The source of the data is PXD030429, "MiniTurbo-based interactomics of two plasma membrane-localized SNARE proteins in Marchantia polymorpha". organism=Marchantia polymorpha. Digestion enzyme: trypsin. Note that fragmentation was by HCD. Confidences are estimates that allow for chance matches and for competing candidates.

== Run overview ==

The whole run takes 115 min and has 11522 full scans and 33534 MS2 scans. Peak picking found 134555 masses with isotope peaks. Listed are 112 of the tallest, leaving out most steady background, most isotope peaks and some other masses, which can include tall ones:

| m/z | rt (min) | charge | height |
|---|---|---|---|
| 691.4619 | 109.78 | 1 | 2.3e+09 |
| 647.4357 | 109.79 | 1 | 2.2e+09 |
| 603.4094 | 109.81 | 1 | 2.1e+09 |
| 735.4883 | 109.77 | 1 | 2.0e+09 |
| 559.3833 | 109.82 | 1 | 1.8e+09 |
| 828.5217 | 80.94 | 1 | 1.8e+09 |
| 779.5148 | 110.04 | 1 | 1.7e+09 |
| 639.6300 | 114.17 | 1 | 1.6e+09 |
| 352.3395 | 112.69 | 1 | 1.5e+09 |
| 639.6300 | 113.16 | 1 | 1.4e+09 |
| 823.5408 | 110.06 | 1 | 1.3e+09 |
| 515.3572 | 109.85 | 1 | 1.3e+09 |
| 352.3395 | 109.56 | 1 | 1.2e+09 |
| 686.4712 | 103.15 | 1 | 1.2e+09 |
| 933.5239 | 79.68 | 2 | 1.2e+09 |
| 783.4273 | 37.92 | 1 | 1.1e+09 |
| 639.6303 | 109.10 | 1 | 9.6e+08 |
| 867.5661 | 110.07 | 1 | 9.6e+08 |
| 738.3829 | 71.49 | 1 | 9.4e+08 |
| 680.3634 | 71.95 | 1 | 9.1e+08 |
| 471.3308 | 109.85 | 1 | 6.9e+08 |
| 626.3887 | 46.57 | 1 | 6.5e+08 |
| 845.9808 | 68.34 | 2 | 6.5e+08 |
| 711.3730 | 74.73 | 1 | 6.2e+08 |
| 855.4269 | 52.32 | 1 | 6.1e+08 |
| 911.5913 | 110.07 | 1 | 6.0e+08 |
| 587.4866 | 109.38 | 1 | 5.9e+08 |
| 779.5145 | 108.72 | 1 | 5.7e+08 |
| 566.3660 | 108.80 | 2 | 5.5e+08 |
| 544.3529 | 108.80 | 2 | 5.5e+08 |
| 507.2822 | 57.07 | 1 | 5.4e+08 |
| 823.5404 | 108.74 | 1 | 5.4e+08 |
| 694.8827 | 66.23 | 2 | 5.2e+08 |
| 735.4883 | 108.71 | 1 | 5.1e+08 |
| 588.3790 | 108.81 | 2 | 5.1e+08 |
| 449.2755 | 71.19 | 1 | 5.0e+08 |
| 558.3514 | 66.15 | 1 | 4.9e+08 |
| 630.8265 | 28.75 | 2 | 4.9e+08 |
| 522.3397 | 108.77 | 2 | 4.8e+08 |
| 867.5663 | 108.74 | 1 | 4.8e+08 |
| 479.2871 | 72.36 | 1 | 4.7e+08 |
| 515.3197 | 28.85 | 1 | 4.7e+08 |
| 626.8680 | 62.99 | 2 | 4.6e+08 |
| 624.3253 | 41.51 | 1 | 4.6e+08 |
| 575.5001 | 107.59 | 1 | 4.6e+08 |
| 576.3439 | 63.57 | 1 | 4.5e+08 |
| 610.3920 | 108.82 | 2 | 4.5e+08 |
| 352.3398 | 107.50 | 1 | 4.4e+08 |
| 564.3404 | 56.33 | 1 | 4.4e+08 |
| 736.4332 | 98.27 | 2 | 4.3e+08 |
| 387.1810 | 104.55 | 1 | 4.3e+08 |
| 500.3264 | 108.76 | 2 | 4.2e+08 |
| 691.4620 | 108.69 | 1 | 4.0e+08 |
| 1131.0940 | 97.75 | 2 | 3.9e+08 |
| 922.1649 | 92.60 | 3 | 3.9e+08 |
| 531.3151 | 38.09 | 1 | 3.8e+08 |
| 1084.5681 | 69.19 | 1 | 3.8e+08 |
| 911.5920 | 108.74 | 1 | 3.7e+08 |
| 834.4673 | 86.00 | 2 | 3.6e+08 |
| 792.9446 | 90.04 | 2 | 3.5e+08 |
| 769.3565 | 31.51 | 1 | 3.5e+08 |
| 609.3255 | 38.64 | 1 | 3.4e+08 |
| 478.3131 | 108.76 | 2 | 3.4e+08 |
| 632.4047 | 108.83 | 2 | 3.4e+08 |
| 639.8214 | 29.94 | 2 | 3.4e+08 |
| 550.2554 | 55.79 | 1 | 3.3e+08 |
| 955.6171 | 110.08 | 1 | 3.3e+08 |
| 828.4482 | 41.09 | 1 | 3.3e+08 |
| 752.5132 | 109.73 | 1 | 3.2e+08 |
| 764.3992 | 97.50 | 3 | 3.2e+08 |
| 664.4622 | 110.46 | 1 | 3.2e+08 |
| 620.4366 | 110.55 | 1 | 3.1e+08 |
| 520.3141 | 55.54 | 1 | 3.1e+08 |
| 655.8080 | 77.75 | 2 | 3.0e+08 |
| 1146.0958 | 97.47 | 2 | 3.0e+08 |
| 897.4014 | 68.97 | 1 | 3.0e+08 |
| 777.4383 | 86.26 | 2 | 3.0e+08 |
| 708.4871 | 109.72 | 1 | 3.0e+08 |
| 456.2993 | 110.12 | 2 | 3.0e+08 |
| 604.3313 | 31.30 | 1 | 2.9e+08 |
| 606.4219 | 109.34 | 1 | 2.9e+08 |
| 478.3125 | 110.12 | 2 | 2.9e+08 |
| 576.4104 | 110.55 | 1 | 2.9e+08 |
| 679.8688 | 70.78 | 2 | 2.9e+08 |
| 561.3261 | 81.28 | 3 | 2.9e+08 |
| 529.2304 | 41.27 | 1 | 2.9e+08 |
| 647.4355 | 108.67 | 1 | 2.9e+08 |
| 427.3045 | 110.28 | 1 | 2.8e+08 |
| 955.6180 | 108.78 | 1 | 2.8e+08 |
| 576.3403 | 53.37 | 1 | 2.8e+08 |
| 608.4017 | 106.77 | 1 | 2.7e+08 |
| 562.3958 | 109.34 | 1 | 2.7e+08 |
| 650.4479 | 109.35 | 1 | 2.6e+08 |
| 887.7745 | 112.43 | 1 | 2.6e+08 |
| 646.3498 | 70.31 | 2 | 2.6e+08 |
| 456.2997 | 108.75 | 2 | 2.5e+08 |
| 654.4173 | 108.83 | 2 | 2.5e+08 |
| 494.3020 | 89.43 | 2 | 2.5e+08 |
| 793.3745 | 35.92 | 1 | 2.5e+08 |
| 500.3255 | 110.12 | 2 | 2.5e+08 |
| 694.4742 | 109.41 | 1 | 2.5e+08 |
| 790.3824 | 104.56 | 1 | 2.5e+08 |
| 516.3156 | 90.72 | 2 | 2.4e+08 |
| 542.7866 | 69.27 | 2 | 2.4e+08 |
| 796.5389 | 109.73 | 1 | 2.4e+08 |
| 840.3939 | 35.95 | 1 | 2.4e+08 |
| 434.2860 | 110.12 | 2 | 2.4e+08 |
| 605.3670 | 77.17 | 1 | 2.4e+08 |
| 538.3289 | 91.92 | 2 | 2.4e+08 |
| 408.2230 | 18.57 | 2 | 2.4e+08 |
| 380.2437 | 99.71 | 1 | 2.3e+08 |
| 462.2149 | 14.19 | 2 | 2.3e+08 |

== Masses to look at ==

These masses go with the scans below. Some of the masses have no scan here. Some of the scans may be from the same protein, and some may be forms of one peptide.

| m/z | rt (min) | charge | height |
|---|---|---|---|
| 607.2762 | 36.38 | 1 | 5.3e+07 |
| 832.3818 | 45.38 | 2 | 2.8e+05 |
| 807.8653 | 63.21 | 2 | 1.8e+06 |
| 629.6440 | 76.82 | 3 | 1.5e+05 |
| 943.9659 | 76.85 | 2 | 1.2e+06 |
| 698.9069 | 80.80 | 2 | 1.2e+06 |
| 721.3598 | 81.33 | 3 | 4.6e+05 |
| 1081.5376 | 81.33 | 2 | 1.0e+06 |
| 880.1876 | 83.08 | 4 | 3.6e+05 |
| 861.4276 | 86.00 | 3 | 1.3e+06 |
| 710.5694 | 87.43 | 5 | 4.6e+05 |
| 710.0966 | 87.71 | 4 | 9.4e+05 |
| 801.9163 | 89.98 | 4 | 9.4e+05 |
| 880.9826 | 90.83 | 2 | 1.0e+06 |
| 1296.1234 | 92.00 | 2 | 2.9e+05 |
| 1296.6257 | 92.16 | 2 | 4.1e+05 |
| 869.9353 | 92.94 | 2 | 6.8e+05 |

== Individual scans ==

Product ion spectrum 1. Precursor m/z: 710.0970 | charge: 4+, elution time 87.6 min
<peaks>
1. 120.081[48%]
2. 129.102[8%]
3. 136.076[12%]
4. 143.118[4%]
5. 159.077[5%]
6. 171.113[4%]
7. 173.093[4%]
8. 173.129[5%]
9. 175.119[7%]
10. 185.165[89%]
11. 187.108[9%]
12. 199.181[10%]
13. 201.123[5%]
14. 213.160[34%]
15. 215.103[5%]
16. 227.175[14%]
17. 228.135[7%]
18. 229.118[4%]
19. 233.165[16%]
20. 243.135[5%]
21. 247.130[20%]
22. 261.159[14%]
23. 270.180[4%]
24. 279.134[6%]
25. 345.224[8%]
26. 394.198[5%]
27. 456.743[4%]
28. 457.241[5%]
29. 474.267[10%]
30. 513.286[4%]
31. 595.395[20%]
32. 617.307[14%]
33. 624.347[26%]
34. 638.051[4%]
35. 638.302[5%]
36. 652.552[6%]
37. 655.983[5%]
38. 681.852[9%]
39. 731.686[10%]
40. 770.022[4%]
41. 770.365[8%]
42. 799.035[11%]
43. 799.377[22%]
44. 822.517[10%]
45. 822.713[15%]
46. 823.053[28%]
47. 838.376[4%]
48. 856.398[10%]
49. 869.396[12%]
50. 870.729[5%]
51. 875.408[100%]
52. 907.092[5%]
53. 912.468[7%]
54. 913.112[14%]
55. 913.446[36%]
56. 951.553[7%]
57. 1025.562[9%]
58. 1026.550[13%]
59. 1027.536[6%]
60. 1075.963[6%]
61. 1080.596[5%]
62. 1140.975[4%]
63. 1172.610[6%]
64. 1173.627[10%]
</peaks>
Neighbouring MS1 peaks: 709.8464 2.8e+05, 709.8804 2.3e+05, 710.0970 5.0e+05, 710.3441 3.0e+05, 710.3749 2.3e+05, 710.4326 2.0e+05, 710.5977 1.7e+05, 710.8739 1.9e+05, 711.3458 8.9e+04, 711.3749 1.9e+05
Proposed peptide: VLGTASDLDDTRDDDFLRELDEIGR via the M+1 peak - 0.99
Interpreted peaks:
120.08: imm(F)
143.12: int(LG-CO)
159.08: int(GT)
171.11: int(LG)
173.09: int(TA)
175.12: y1
185.17: a2
201.12: int(DL-CO)
213.16: b2
229.12: int(DL)
233.17: int(FL-CO)
243.14: int(EL)
261.16: int(FL)
270.18: b3
345.22: y3
457.24: y4-NH3
474.27: y4
617.31: y15^3+
624.35: y10^2+
681.85: y11^2+
731.69: y18^3+
770.02: y19^3+
799.04: y20^3+
799.38: y20^3+ isotope
822.71: y21^3+
823.05: y21^3+ isotope
856.40: y22^3+
875.41: y23^3+
913.11: y24^3+
913.45: y24^3+ isotope

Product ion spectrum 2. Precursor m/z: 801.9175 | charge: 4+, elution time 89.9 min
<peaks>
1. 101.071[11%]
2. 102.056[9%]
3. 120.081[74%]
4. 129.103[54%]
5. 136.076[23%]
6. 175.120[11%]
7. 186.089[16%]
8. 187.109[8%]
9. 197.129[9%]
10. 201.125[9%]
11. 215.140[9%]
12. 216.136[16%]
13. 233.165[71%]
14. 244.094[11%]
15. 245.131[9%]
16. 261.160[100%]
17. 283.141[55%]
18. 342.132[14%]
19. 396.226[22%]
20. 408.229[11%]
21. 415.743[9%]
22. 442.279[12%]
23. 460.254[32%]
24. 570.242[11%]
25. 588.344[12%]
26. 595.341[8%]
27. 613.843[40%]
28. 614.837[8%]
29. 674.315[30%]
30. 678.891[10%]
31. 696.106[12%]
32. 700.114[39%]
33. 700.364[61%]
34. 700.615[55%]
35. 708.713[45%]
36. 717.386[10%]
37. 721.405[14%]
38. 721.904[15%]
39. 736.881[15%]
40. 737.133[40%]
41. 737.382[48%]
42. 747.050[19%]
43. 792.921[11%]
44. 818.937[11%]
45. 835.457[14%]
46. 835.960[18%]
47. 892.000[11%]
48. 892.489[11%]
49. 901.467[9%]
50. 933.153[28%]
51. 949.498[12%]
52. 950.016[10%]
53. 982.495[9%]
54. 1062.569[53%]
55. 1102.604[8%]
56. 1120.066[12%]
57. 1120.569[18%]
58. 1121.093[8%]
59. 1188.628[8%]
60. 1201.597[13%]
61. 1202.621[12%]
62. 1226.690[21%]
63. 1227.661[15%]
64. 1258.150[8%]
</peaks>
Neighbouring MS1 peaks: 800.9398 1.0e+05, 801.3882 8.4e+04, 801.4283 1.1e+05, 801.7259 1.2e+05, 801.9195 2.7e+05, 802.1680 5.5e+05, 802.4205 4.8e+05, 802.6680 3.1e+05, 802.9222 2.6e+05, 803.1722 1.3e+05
Proposed peptide: LFFPGQLYDPEDLDISKPVAELEKPTSR - 0.99
Interpreted peaks:
101.07: imm(Q)
102.06: imm(E)
120.08: imm(F)
136.08: imm(Y)
175.12: y1
186.09: int(GQ)
197.13: int(PV)
201.13: int(IS)
216.14: int(SK)
233.17: a2
245.13: int(FP)
261.16: b2
283.14: int(PGQ)
342.13: int(DPE)
396.23: int(PGQL)
408.23: b3
415.74: y7^2+
460.25: y4
570.24: int(PEDLD)
588.34: y5
613.84: y11^2+
674.32: int(PGQLYD)
700.11: y25^4+
700.36: y6-NH3
708.71: y19^3+
717.39: y6
721.41: y13^2+
721.90: y13^2+ isotope
736.88: y26^4+
737.13: y26^4+ isotope
737.38: y26^4+ 2nd isotope
747.05: y20^3+
835.46: y15^2+
835.96: y15^2+ isotope
892.00: y16^2+
933.15: y25^3+
949.50: y17^2+
1062.57: y19^2+
1120.07: y20^2+
1120.57: y20^2+ isotope
1201.60: y21^2+
1226.69: y11
1258.15: y22^2+

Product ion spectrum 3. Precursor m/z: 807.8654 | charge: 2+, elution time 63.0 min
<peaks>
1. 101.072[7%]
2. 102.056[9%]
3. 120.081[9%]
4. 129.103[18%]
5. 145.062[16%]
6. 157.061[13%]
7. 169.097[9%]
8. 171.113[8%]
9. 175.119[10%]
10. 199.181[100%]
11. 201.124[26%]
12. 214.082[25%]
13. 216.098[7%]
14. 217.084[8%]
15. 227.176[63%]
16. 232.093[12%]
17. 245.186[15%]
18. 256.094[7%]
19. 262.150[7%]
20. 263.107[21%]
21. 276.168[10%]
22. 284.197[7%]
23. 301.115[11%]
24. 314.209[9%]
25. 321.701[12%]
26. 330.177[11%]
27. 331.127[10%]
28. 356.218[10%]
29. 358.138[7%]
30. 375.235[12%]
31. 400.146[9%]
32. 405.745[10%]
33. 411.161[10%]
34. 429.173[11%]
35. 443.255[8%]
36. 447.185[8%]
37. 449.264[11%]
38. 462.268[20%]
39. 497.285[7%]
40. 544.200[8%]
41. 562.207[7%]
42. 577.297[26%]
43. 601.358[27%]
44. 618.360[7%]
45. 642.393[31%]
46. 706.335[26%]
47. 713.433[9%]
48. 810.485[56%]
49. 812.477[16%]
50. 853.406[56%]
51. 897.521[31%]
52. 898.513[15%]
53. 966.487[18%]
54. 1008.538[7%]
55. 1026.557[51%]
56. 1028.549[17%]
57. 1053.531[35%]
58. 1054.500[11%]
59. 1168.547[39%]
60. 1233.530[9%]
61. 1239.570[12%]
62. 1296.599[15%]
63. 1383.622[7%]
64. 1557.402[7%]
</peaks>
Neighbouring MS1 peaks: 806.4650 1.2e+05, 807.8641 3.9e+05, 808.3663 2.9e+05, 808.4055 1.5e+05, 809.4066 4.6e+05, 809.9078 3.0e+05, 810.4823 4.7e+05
Proposed peptide: SGSSGADSLFEDSVTR - 0.99
Interpreted peaks:
102.06: imm(E)
120.08: imm(F)
145.06: b2
175.12: y1
214.08: b3-H2O
216.10: int(SGA)
232.09: b3
276.17: y2
301.12: b4-H2O
331.13: int(SGAD)
358.14: b5-H2O
375.24: y3
429.17: b6-H2O
447.19: b6
462.27: y4
544.20: b7-H2O
562.21: b7
577.30: y5
706.34: y6
853.41: y7
966.49: y8
1053.53: y9
1168.55: y10
1239.57: y11
1296.60: y12
1383.62: y13

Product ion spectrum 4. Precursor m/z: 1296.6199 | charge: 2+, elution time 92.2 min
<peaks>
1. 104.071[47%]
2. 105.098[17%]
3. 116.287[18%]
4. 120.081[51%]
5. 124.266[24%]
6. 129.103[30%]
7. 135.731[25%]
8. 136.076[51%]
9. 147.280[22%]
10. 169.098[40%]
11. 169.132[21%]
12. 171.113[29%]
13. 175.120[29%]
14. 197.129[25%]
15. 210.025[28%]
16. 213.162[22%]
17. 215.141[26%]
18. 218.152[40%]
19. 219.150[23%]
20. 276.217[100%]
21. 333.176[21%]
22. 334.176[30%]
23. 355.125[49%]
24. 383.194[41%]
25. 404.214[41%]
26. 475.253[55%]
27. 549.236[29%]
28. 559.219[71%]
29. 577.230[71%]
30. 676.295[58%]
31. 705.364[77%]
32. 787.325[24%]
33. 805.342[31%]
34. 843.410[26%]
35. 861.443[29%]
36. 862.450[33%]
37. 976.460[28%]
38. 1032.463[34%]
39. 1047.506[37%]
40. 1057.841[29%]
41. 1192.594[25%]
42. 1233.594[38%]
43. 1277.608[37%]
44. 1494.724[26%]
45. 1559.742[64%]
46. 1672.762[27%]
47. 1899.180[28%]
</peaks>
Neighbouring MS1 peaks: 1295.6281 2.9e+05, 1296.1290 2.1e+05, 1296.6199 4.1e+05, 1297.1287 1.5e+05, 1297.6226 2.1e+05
Proposed peptide: SDC[Carbamidomethyl]TLVEINPLAETADGVMVAADAK via the M+2 peak - 0.80; else SDC[Carbamidomethyl]TLVEIN[Deamidated]PLAETADGVMVAADAK via the M+1 peak - 0.10
Deamidation and a 13C precursor both add about 1 Da.
Interpreted peaks, taking the likeliest candidate:
129.10: y1-H2O
218.15: y2
333.18: y3
404.21: y4
475.25: y5
549.24: a5
559.22: b5-H2O
577.23: b5
676.30: b6
705.36: y7
787.33: b7-H2O
805.34: b7
861.44: y9
862.45: y9 isotope
976.46: y10
1032.46: b9
1047.51: y11
1277.61: y13

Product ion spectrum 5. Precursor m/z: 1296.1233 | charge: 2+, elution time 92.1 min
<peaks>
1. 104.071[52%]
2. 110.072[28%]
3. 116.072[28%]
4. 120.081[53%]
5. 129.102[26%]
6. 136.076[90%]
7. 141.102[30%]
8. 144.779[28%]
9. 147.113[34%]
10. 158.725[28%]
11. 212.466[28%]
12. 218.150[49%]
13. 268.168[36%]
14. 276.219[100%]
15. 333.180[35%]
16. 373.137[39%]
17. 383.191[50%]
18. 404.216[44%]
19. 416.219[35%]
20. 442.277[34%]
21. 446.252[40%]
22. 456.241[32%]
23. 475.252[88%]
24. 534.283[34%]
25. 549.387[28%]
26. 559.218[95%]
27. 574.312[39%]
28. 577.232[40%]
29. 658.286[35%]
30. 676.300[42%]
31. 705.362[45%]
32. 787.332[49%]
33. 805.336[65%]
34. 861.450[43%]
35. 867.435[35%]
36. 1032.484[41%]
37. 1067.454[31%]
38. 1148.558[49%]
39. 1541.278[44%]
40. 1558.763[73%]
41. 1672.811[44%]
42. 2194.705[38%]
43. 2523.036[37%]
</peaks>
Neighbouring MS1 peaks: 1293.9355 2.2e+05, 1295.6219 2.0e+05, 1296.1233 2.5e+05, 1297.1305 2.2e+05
Proposed peptide: SDC[Carbamidomethyl]TLVEINPLAETADGVMVAADAK via the M+1 peak - 0.99
Interpreted peaks:
129.10: y1-H2O
147.11: y1
218.15: y2
333.18: y3
404.22: y4
475.25: y5
559.22: b5-H2O
574.31: y6
577.23: b5
658.29: b6-H2O
676.30: b6
705.36: y7
787.33: b7-H2O
805.34: b7
861.45: y9
1032.48: b9
1148.56: y12
1558.76: y16
1672.81: y17

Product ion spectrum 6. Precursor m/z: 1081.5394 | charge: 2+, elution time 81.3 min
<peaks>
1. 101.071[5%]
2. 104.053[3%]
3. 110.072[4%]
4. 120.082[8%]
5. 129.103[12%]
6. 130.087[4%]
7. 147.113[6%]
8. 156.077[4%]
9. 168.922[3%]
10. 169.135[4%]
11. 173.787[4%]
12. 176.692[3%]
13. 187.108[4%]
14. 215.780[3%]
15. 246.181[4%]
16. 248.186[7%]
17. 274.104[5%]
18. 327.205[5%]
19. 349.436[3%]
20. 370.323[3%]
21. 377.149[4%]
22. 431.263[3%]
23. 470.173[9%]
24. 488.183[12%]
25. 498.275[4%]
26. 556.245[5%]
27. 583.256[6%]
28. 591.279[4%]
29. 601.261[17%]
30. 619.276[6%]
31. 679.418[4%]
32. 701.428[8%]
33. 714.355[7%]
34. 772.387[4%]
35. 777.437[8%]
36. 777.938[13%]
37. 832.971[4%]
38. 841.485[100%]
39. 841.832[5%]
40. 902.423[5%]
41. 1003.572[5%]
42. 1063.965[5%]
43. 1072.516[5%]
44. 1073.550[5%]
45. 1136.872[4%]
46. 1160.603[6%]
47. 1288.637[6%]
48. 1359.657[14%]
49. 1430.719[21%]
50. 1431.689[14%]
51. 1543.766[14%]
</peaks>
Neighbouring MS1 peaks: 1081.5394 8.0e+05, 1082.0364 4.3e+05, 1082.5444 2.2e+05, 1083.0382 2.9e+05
Proposed peptide: ESGMTIIAAEDLDDAAKNAVK - 0.90
Interpreted peaks:
104.05: imm(M)
129.10: y1-H2O
130.09: y1-NH3
147.11: y1
246.18: y2
274.10: b3
377.15: int(SGMT)
431.26: y4
488.18: b5-H2O
591.28: a6
601.26: b6-H2O
619.28: b6
701.43: y7
714.36: b7-H2O
772.39: y15^2+
1072.52: parent-H2O^2+
1288.64: y12
1359.66: y13
1430.72: y14
1543.77: y15

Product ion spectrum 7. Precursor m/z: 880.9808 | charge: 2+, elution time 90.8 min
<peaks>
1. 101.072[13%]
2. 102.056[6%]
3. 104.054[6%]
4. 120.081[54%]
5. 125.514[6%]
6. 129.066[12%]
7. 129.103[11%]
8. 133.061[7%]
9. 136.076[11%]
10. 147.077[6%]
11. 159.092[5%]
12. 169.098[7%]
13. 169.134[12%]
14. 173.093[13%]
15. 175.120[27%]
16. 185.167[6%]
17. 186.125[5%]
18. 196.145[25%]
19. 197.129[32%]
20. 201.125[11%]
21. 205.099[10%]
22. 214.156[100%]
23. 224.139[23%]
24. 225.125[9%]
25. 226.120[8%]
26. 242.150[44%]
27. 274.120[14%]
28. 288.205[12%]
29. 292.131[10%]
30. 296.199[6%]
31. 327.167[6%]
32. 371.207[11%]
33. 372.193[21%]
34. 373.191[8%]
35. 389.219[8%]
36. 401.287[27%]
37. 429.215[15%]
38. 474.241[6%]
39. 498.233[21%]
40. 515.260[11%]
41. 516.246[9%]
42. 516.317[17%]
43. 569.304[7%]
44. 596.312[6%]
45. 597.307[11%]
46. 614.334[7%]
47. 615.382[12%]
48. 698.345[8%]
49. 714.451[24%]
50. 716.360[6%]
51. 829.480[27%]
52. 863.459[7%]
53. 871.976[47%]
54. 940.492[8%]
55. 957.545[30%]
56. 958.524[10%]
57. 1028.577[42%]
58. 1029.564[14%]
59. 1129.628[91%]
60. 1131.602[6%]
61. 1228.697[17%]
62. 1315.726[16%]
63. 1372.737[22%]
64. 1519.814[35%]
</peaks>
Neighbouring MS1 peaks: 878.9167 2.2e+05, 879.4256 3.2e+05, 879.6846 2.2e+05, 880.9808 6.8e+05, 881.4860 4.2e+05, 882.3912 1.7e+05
Proposed peptide: QIFGSVTAQDVVDIIR - 0.99
Interpreted peaks:
101.07: a1
120.08: imm(F)
173.09: int(TA)
175.12: y1
201.13: int(VT)
205.10: int(FG)
214.16: a2
224.14: b2-H2O
225.13: b2-NH3
242.15: b2
274.12: int(FGS-H2O)
288.21: y2
292.13: int(FGS)
371.21: b3-H2O
372.19: b3-NH3
389.22: b3
401.29: y3
429.22: b4-NH3
515.26: b5-H2O
516.25: b5-NH3
516.32: y4
614.33: b6-H2O
615.38: y5
714.45: y6
716.36: b7-NH3
829.48: y7
871.98: parent-H2O^2+
957.55: y8
1028.58: y9
1129.63: y10
1228.70: y11
1315.73: y12
1372.74: y13
1519.81: y14

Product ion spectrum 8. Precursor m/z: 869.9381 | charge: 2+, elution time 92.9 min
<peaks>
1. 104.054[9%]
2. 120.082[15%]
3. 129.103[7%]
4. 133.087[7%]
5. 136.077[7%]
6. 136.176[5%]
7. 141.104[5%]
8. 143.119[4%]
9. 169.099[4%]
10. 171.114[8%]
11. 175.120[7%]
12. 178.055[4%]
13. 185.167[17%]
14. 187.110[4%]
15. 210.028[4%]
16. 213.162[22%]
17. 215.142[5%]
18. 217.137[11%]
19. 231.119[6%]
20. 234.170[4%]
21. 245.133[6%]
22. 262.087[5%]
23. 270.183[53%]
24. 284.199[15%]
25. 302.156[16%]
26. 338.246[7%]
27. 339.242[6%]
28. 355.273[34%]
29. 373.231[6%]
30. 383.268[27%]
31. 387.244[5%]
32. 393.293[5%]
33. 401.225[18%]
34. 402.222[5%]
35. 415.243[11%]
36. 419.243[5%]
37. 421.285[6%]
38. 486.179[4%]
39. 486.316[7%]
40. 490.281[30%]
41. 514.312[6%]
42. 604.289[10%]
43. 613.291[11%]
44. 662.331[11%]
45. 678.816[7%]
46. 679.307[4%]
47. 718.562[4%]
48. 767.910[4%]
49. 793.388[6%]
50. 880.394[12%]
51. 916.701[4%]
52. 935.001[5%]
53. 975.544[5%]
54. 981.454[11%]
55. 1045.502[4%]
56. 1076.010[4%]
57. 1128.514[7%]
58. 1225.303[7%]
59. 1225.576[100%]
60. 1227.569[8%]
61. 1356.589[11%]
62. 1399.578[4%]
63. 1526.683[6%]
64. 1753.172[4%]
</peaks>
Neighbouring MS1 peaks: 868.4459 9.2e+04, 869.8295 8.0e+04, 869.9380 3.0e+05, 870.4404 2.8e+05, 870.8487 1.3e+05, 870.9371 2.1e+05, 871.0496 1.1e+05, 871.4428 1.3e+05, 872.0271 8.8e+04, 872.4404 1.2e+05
Proposed peptide: VLGLMPFTSMGDAPFR - 0.99
Interpreted peaks:
104.05: imm(M)
120.08: imm(F)
141.10: int(AP-CO)
143.12: int(LG-CO)
169.10: int(AP)
171.11: int(LG)
175.12: y1
185.17: a2
213.16: b2
217.14: int(LM-CO)
245.13: int(LM)
270.18: b3
284.20: int(LGL)
302.16: int(GLM)
355.27: a4
383.27: b4
415.24: int(LGLM)
419.24: y3
486.32: a5
490.28: y4
514.31: b5
604.29: y11-H2O^2+
613.29: y11^2+
662.33: y6
678.82: y12^2+
981.45: y9
1128.51: y10
1225.58: y11

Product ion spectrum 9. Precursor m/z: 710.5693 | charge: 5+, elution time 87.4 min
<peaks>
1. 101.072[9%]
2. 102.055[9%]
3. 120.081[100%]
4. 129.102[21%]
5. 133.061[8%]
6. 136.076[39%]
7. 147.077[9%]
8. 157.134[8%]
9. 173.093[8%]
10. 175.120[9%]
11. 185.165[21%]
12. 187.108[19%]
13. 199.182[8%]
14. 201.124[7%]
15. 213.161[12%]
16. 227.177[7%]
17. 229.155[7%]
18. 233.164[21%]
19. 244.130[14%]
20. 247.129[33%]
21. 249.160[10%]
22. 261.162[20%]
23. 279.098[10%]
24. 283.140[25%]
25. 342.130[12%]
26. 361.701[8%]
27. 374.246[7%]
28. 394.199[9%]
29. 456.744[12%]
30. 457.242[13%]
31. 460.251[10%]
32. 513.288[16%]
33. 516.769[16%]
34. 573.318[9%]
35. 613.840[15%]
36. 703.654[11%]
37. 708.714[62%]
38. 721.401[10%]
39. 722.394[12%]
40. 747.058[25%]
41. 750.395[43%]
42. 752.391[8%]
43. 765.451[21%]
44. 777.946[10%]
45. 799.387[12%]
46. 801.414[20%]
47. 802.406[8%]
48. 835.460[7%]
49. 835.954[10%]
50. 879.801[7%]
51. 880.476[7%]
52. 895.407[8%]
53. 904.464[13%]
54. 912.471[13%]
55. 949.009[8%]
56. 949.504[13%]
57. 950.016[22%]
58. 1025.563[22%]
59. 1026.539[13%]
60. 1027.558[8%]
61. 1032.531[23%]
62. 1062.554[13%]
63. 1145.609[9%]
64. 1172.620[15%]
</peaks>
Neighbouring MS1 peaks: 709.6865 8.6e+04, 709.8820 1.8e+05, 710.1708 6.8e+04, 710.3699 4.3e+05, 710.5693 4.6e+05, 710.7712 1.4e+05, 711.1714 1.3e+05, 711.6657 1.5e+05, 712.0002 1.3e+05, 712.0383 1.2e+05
Proposed peptide: ADRLFFPGQLYDPEDLDISKPVAELEKPTSR via the M+2 peak - 0.90
Interpreted peaks:
101.07: imm(Q)
102.06: imm(E)
120.08: imm(F)
136.08: imm(Y)
175.12: y1
201.12: int(IS)
233.16: int(LF-CO)
261.16: int(LF)
279.10: int(YD)
283.14: int(PGQ)
342.13: int(DPE)
460.25: y4
516.77: b9^2+
573.32: b10^2+
613.84: y11^2+
708.71: y19^3+
721.40: y13^2+
722.39: a6
747.06: y20^3+
750.40: b6
777.95: y14^2+
801.41: y21^3+
835.46: y15^2+
835.95: y15^2+ isotope
904.46: b8
949.50: y17^2+
1032.53: b9
1062.55: y19^2+
1145.61: b10

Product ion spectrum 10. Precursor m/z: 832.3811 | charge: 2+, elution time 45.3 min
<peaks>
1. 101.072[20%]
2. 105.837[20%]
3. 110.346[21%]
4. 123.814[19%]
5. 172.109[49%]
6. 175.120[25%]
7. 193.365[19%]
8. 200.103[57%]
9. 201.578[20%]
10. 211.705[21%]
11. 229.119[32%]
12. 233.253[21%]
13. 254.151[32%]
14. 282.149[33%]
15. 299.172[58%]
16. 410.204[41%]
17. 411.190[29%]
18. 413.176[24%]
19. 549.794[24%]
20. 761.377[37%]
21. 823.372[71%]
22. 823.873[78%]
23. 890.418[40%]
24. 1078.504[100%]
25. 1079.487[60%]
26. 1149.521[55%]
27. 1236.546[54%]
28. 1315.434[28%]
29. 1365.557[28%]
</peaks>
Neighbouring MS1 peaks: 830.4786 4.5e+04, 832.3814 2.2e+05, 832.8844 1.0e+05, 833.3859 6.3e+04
Proposed peptide: QAVESAGMESEQELR - 0.99
Interpreted peaks:
101.07: a1
172.11: a2
175.12: y1
200.10: b2
229.12: int(VE)
282.15: b3-NH3
299.17: b3
410.20: b4-H2O
411.19: b4-NH3
761.38: y6
823.37: parent-H2O^2+
823.87: parent-NH3^2+
890.42: y7
1078.50: y9
1149.52: y10
1236.55: y11

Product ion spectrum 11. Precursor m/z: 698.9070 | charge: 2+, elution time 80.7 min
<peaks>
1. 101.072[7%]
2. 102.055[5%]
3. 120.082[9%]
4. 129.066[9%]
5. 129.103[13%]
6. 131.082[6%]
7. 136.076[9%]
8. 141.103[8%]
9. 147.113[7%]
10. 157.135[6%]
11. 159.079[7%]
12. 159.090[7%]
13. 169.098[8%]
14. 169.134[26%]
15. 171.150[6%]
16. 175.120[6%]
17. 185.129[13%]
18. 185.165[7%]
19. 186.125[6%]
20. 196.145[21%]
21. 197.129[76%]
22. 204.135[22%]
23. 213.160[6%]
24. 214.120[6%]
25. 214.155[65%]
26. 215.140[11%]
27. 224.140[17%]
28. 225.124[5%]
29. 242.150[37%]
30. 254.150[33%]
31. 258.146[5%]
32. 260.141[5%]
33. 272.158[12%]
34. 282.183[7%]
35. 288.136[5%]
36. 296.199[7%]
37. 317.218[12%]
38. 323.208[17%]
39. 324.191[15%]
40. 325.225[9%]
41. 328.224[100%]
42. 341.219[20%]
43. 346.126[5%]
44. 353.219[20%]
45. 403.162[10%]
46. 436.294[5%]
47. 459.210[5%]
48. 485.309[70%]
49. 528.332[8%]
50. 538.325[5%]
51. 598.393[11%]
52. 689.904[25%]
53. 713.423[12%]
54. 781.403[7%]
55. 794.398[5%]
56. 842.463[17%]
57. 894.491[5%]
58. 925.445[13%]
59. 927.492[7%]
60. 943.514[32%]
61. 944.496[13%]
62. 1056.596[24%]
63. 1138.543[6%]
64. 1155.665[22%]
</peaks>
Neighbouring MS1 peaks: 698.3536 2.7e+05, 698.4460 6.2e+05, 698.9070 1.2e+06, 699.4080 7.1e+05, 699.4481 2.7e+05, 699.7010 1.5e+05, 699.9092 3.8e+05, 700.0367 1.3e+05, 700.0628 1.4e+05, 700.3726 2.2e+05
Proposed peptide: QIVLTEDIPALGK - 0.99
Interpreted peaks:
101.07: a1
102.06: imm(E)
129.10: y1-H2O
141.10: int(PA-CO)
147.11: y1
157.14: int(AL-CO)
169.10: int(PA)
185.13: int(AL)
185.17: int(IV-CO)
186.13: y2-H2O
197.13: int(LT-H2O)
204.14: y2
213.16: int(IV)
214.16: a2
215.14: int(LT)
224.14: b2-H2O
225.12: b2-NH3
242.15: b2
282.18: int(IPA)
317.22: y3
323.21: b3-H2O
324.19: b3-NH3
341.22: b3
346.13: int(TED)
436.29: b4-H2O
459.21: int(LTED)
485.31: y5
538.33: b5-NH3
598.39: y6
689.90: parent-H2O^2+
713.42: y7
781.40: b7-H2O
842.46: y8
894.49: b8-H2O
943.51: y9
1056.60: y10
1155.67: y11

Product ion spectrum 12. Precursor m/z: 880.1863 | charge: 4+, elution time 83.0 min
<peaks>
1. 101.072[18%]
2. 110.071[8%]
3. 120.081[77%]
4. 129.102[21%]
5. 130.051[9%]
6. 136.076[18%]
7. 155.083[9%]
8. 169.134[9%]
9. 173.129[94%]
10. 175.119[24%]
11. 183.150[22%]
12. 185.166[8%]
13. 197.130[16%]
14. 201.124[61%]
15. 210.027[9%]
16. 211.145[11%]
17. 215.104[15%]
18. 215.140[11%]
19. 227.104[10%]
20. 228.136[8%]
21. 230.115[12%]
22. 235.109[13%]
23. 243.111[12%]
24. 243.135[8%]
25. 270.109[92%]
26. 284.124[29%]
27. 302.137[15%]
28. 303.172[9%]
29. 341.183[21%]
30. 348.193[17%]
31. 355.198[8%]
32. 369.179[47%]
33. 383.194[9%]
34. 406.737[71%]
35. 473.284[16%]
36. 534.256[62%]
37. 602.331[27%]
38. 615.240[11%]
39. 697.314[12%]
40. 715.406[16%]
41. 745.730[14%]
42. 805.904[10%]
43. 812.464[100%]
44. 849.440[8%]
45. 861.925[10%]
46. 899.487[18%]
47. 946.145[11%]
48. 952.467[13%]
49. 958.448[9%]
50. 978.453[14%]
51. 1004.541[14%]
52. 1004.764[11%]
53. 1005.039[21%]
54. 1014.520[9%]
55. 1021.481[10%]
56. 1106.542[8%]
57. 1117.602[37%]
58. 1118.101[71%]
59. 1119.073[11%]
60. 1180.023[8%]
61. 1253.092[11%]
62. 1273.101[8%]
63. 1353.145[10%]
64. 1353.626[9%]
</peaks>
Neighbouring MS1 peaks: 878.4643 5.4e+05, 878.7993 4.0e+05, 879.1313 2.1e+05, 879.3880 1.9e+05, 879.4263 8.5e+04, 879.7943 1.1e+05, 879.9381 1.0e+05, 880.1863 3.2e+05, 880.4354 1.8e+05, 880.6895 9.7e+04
Proposed peptide: SLFSTQPVLPTHREEPEPLDDDN[Deamidated]SPLENLAR - 0.60; else SLFSTQPVLPTHREEPEPLDDDNSPLENLAR via the M+1 peak - 0.15; else anything else - 0.25
Deamidation and a 13C precursor both add about 1 Da.
Interpreted peaks, taking the likeliest candidate:
101.07: imm(Q)
110.07: imm(H)
120.08: imm(F)
173.13: a2
175.12: y1
201.12: b2
348.19: b3
406.74: y7^2+
473.28: y4
602.33: y5
715.41: y6
812.46: y7
899.49: y8
1014.52: y9
1106.54: y29^3+
1273.10: y22^2+
1353.63: b24^2+

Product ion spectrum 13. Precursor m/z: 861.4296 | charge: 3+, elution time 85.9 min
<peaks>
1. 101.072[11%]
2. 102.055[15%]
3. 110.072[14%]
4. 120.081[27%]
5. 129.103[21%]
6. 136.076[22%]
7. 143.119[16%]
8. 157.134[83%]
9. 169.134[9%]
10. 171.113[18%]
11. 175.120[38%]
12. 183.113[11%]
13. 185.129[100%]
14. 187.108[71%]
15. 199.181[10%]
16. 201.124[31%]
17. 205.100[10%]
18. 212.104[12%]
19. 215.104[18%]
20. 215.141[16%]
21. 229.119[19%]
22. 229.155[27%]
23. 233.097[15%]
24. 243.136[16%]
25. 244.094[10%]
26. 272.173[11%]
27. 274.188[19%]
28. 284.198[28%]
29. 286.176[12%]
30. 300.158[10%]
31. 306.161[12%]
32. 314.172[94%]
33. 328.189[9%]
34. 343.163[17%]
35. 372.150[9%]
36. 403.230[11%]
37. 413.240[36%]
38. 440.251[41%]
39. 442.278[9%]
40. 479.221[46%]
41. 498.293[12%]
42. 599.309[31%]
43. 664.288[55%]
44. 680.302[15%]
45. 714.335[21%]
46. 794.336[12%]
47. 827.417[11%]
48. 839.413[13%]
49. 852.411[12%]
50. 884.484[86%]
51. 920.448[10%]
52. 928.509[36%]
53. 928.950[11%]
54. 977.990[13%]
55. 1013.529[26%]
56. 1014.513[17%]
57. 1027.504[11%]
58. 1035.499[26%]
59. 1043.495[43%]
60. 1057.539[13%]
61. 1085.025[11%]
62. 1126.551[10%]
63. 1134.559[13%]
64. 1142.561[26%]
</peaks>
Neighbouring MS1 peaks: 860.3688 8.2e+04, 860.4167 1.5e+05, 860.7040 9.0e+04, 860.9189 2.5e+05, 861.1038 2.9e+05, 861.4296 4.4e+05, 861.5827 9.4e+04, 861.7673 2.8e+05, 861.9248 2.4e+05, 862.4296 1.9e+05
Proposed peptide: ALEVVDVDQQTQLVSELDGHVMR via the M+1 peak - 0.85; else anything else - 0.15
Interpreted peaks:
101.07: imm(Q)
102.06: imm(E)
110.07: imm(H)
157.13: a2
175.12: y1
185.13: b2
286.18: a3
300.16: y5^2+
306.16: y2
314.17: b3
328.19: int(EVV)
343.16: int(VDQ)
372.15: int(DQQ)
413.24: b4
599.31: y5
714.34: y6
827.42: y7
977.99: y17^2+
1035.50: y18^2+
1043.50: y9
1085.03: y19^2+
1134.56: y20^2+
1142.56: y10

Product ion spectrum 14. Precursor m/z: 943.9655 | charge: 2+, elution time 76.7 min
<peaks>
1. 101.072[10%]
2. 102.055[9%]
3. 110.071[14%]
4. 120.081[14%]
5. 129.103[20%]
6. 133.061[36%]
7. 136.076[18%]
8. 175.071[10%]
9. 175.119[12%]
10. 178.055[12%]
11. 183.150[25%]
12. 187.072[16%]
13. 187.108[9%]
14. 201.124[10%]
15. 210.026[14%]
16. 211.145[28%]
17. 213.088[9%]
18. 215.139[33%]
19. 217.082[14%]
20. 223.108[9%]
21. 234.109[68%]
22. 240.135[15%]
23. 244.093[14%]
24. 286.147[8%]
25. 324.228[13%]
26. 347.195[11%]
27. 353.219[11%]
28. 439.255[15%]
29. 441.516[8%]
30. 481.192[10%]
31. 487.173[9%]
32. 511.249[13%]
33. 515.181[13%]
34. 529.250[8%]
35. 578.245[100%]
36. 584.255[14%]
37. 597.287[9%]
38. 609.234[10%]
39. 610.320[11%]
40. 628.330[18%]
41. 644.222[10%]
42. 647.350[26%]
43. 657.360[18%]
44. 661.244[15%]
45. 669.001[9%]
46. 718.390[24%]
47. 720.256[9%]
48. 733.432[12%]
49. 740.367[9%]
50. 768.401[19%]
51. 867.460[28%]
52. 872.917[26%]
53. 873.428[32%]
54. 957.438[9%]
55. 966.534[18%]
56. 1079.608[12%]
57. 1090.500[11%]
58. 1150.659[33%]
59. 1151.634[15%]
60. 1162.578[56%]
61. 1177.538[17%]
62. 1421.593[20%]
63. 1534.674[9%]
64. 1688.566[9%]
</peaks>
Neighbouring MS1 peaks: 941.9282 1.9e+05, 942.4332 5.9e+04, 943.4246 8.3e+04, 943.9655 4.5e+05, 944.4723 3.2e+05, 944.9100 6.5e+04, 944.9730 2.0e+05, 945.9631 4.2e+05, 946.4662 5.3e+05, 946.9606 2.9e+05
Proposed peptide: AAPLLDESDEQAPEVFR - 0.99
Interpreted peaks:
101.07: imm(Q)
102.06: imm(E)
120.08: imm(F)
175.12: y1
240.14: b3
353.22: b4
647.35: y5
718.39: y6
872.92: y15^2+
1090.50: y9
1177.54: y10
1421.59: y12
1534.67: y13

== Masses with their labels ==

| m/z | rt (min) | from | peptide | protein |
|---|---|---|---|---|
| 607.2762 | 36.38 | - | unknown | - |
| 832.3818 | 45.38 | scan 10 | QAVESAGMESEQELR | PUM-HD domain-containing protein (A0AAF6C0G2) |
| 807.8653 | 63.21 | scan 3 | SGSSGADSLFEDSVTR | Small ribosomal subunit protein bS18c (A0AAF6BUP3) |
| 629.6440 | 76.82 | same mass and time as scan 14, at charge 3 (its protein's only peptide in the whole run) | AAPLLDESDEQAPEVFR | Nodulin-like domain-containing protein (A0AAF6AY33) (rests on one peptide) |
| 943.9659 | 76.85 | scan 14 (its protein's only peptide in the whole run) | AAPLLDESDEQAPEVFR | Nodulin-like domain-containing protein (A0AAF6AY33) (rests on one peptide) |
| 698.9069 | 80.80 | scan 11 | QIVLTEDIPALGK | Large ribosomal subunit protein bL9c (A0A176VQT9) |
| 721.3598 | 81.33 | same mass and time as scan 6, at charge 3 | ESGMTIIAAEDLDDAAKNAVK | Succinate--CoA ligase [ADP-forming] subunit beta, mitochondrial (A0A176VDU7) |
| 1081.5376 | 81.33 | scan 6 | ESGMTIIAAEDLDDAAKNAVK | Succinate--CoA ligase [ADP-forming] subunit beta, mitochondrial (A0A176VDU7) |
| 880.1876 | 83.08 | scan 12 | SLFSTQPVLPTHREEPEPLDDDN[Deamidated]SPLENLAR (uncertain) | PUM-HD domain-containing protein (A0AAF6C0G2), if the peptide is right |
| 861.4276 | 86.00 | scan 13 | ALEVVDVDQQTQLVSELDGHVMR via the M+1 peak | PUM-HD domain-containing protein (A0AAF6C0G2) |
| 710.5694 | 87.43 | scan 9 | ADRLFFPGQLYDPEDLDISKPVAELEKPTSR via the M+2 peak | Small ribosomal subunit protein bS18c (A0AAF6BUP3) |
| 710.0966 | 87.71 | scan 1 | VLGTASDLDDTRDDDFLRELDEIGR via the M+1 peak | Small ribosomal subunit protein bS18c (A0AAF6BUP3) |
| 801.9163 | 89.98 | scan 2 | LFFPGQLYDPEDLDISKPVAELEKPTSR | Small ribosomal subunit protein bS18c (A0AAF6BUP3) |
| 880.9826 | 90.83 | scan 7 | QIFGSVTAQDVVDIIR | Large ribosomal subunit protein bL9c (A0A176VQT9) |
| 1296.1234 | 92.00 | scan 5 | SDC[Carbamidomethyl]TLVEINPLAETADGVMVAADAK via the M+1 peak | Succinate--CoA ligase [ADP-forming] subunit beta, mitochondrial (A0A176VDU7) |
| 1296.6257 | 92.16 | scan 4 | SDC[Carbamidomethyl]TLVEINPLAETADGVMVAADAK via the M+2 peak (uncertain) | Succinate--CoA ligase [ADP-forming] subunit beta, mitochondrial (A0A176VDU7) |
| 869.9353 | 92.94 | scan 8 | VLGLMPFTSMGDAPFR | Small ribosomal subunit protein bS18c (A0AAF6BUP3) |

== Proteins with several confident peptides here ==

- Scans 1, 2, 3, 8 and 9: 5 peptides of Small ribosomal subunit protein bS18c (Mp_7g00310, A0AAF6BUP3). These scans cover residues 93-108, 283-307, 362-392 and 449-464 of its 481 residues.
- Scans 4, 5 and 6: 2 peptides of Succinate--CoA ligase [ADP-forming] subunit beta, mitochondrial (AXG93_1923s1180, A0A176VDU7). These scans cover residues 241-265 and 413-433 of its 491 residues.
- Scans 7 and 11: 2 peptides of Large ribosomal subunit protein bL9c (AXG93_620s1260, A0A176VQT9). These scans cover residues 60-72 and 147-162 of its 206 residues.
- Scans 10 and 13: 2 peptides of PUM-HD domain-containing protein (Mp_7g16700, A0AAF6C0G2). These scans cover residues 110-124 and 880-902 of its 1127 residues. Scan 12 may belong here too.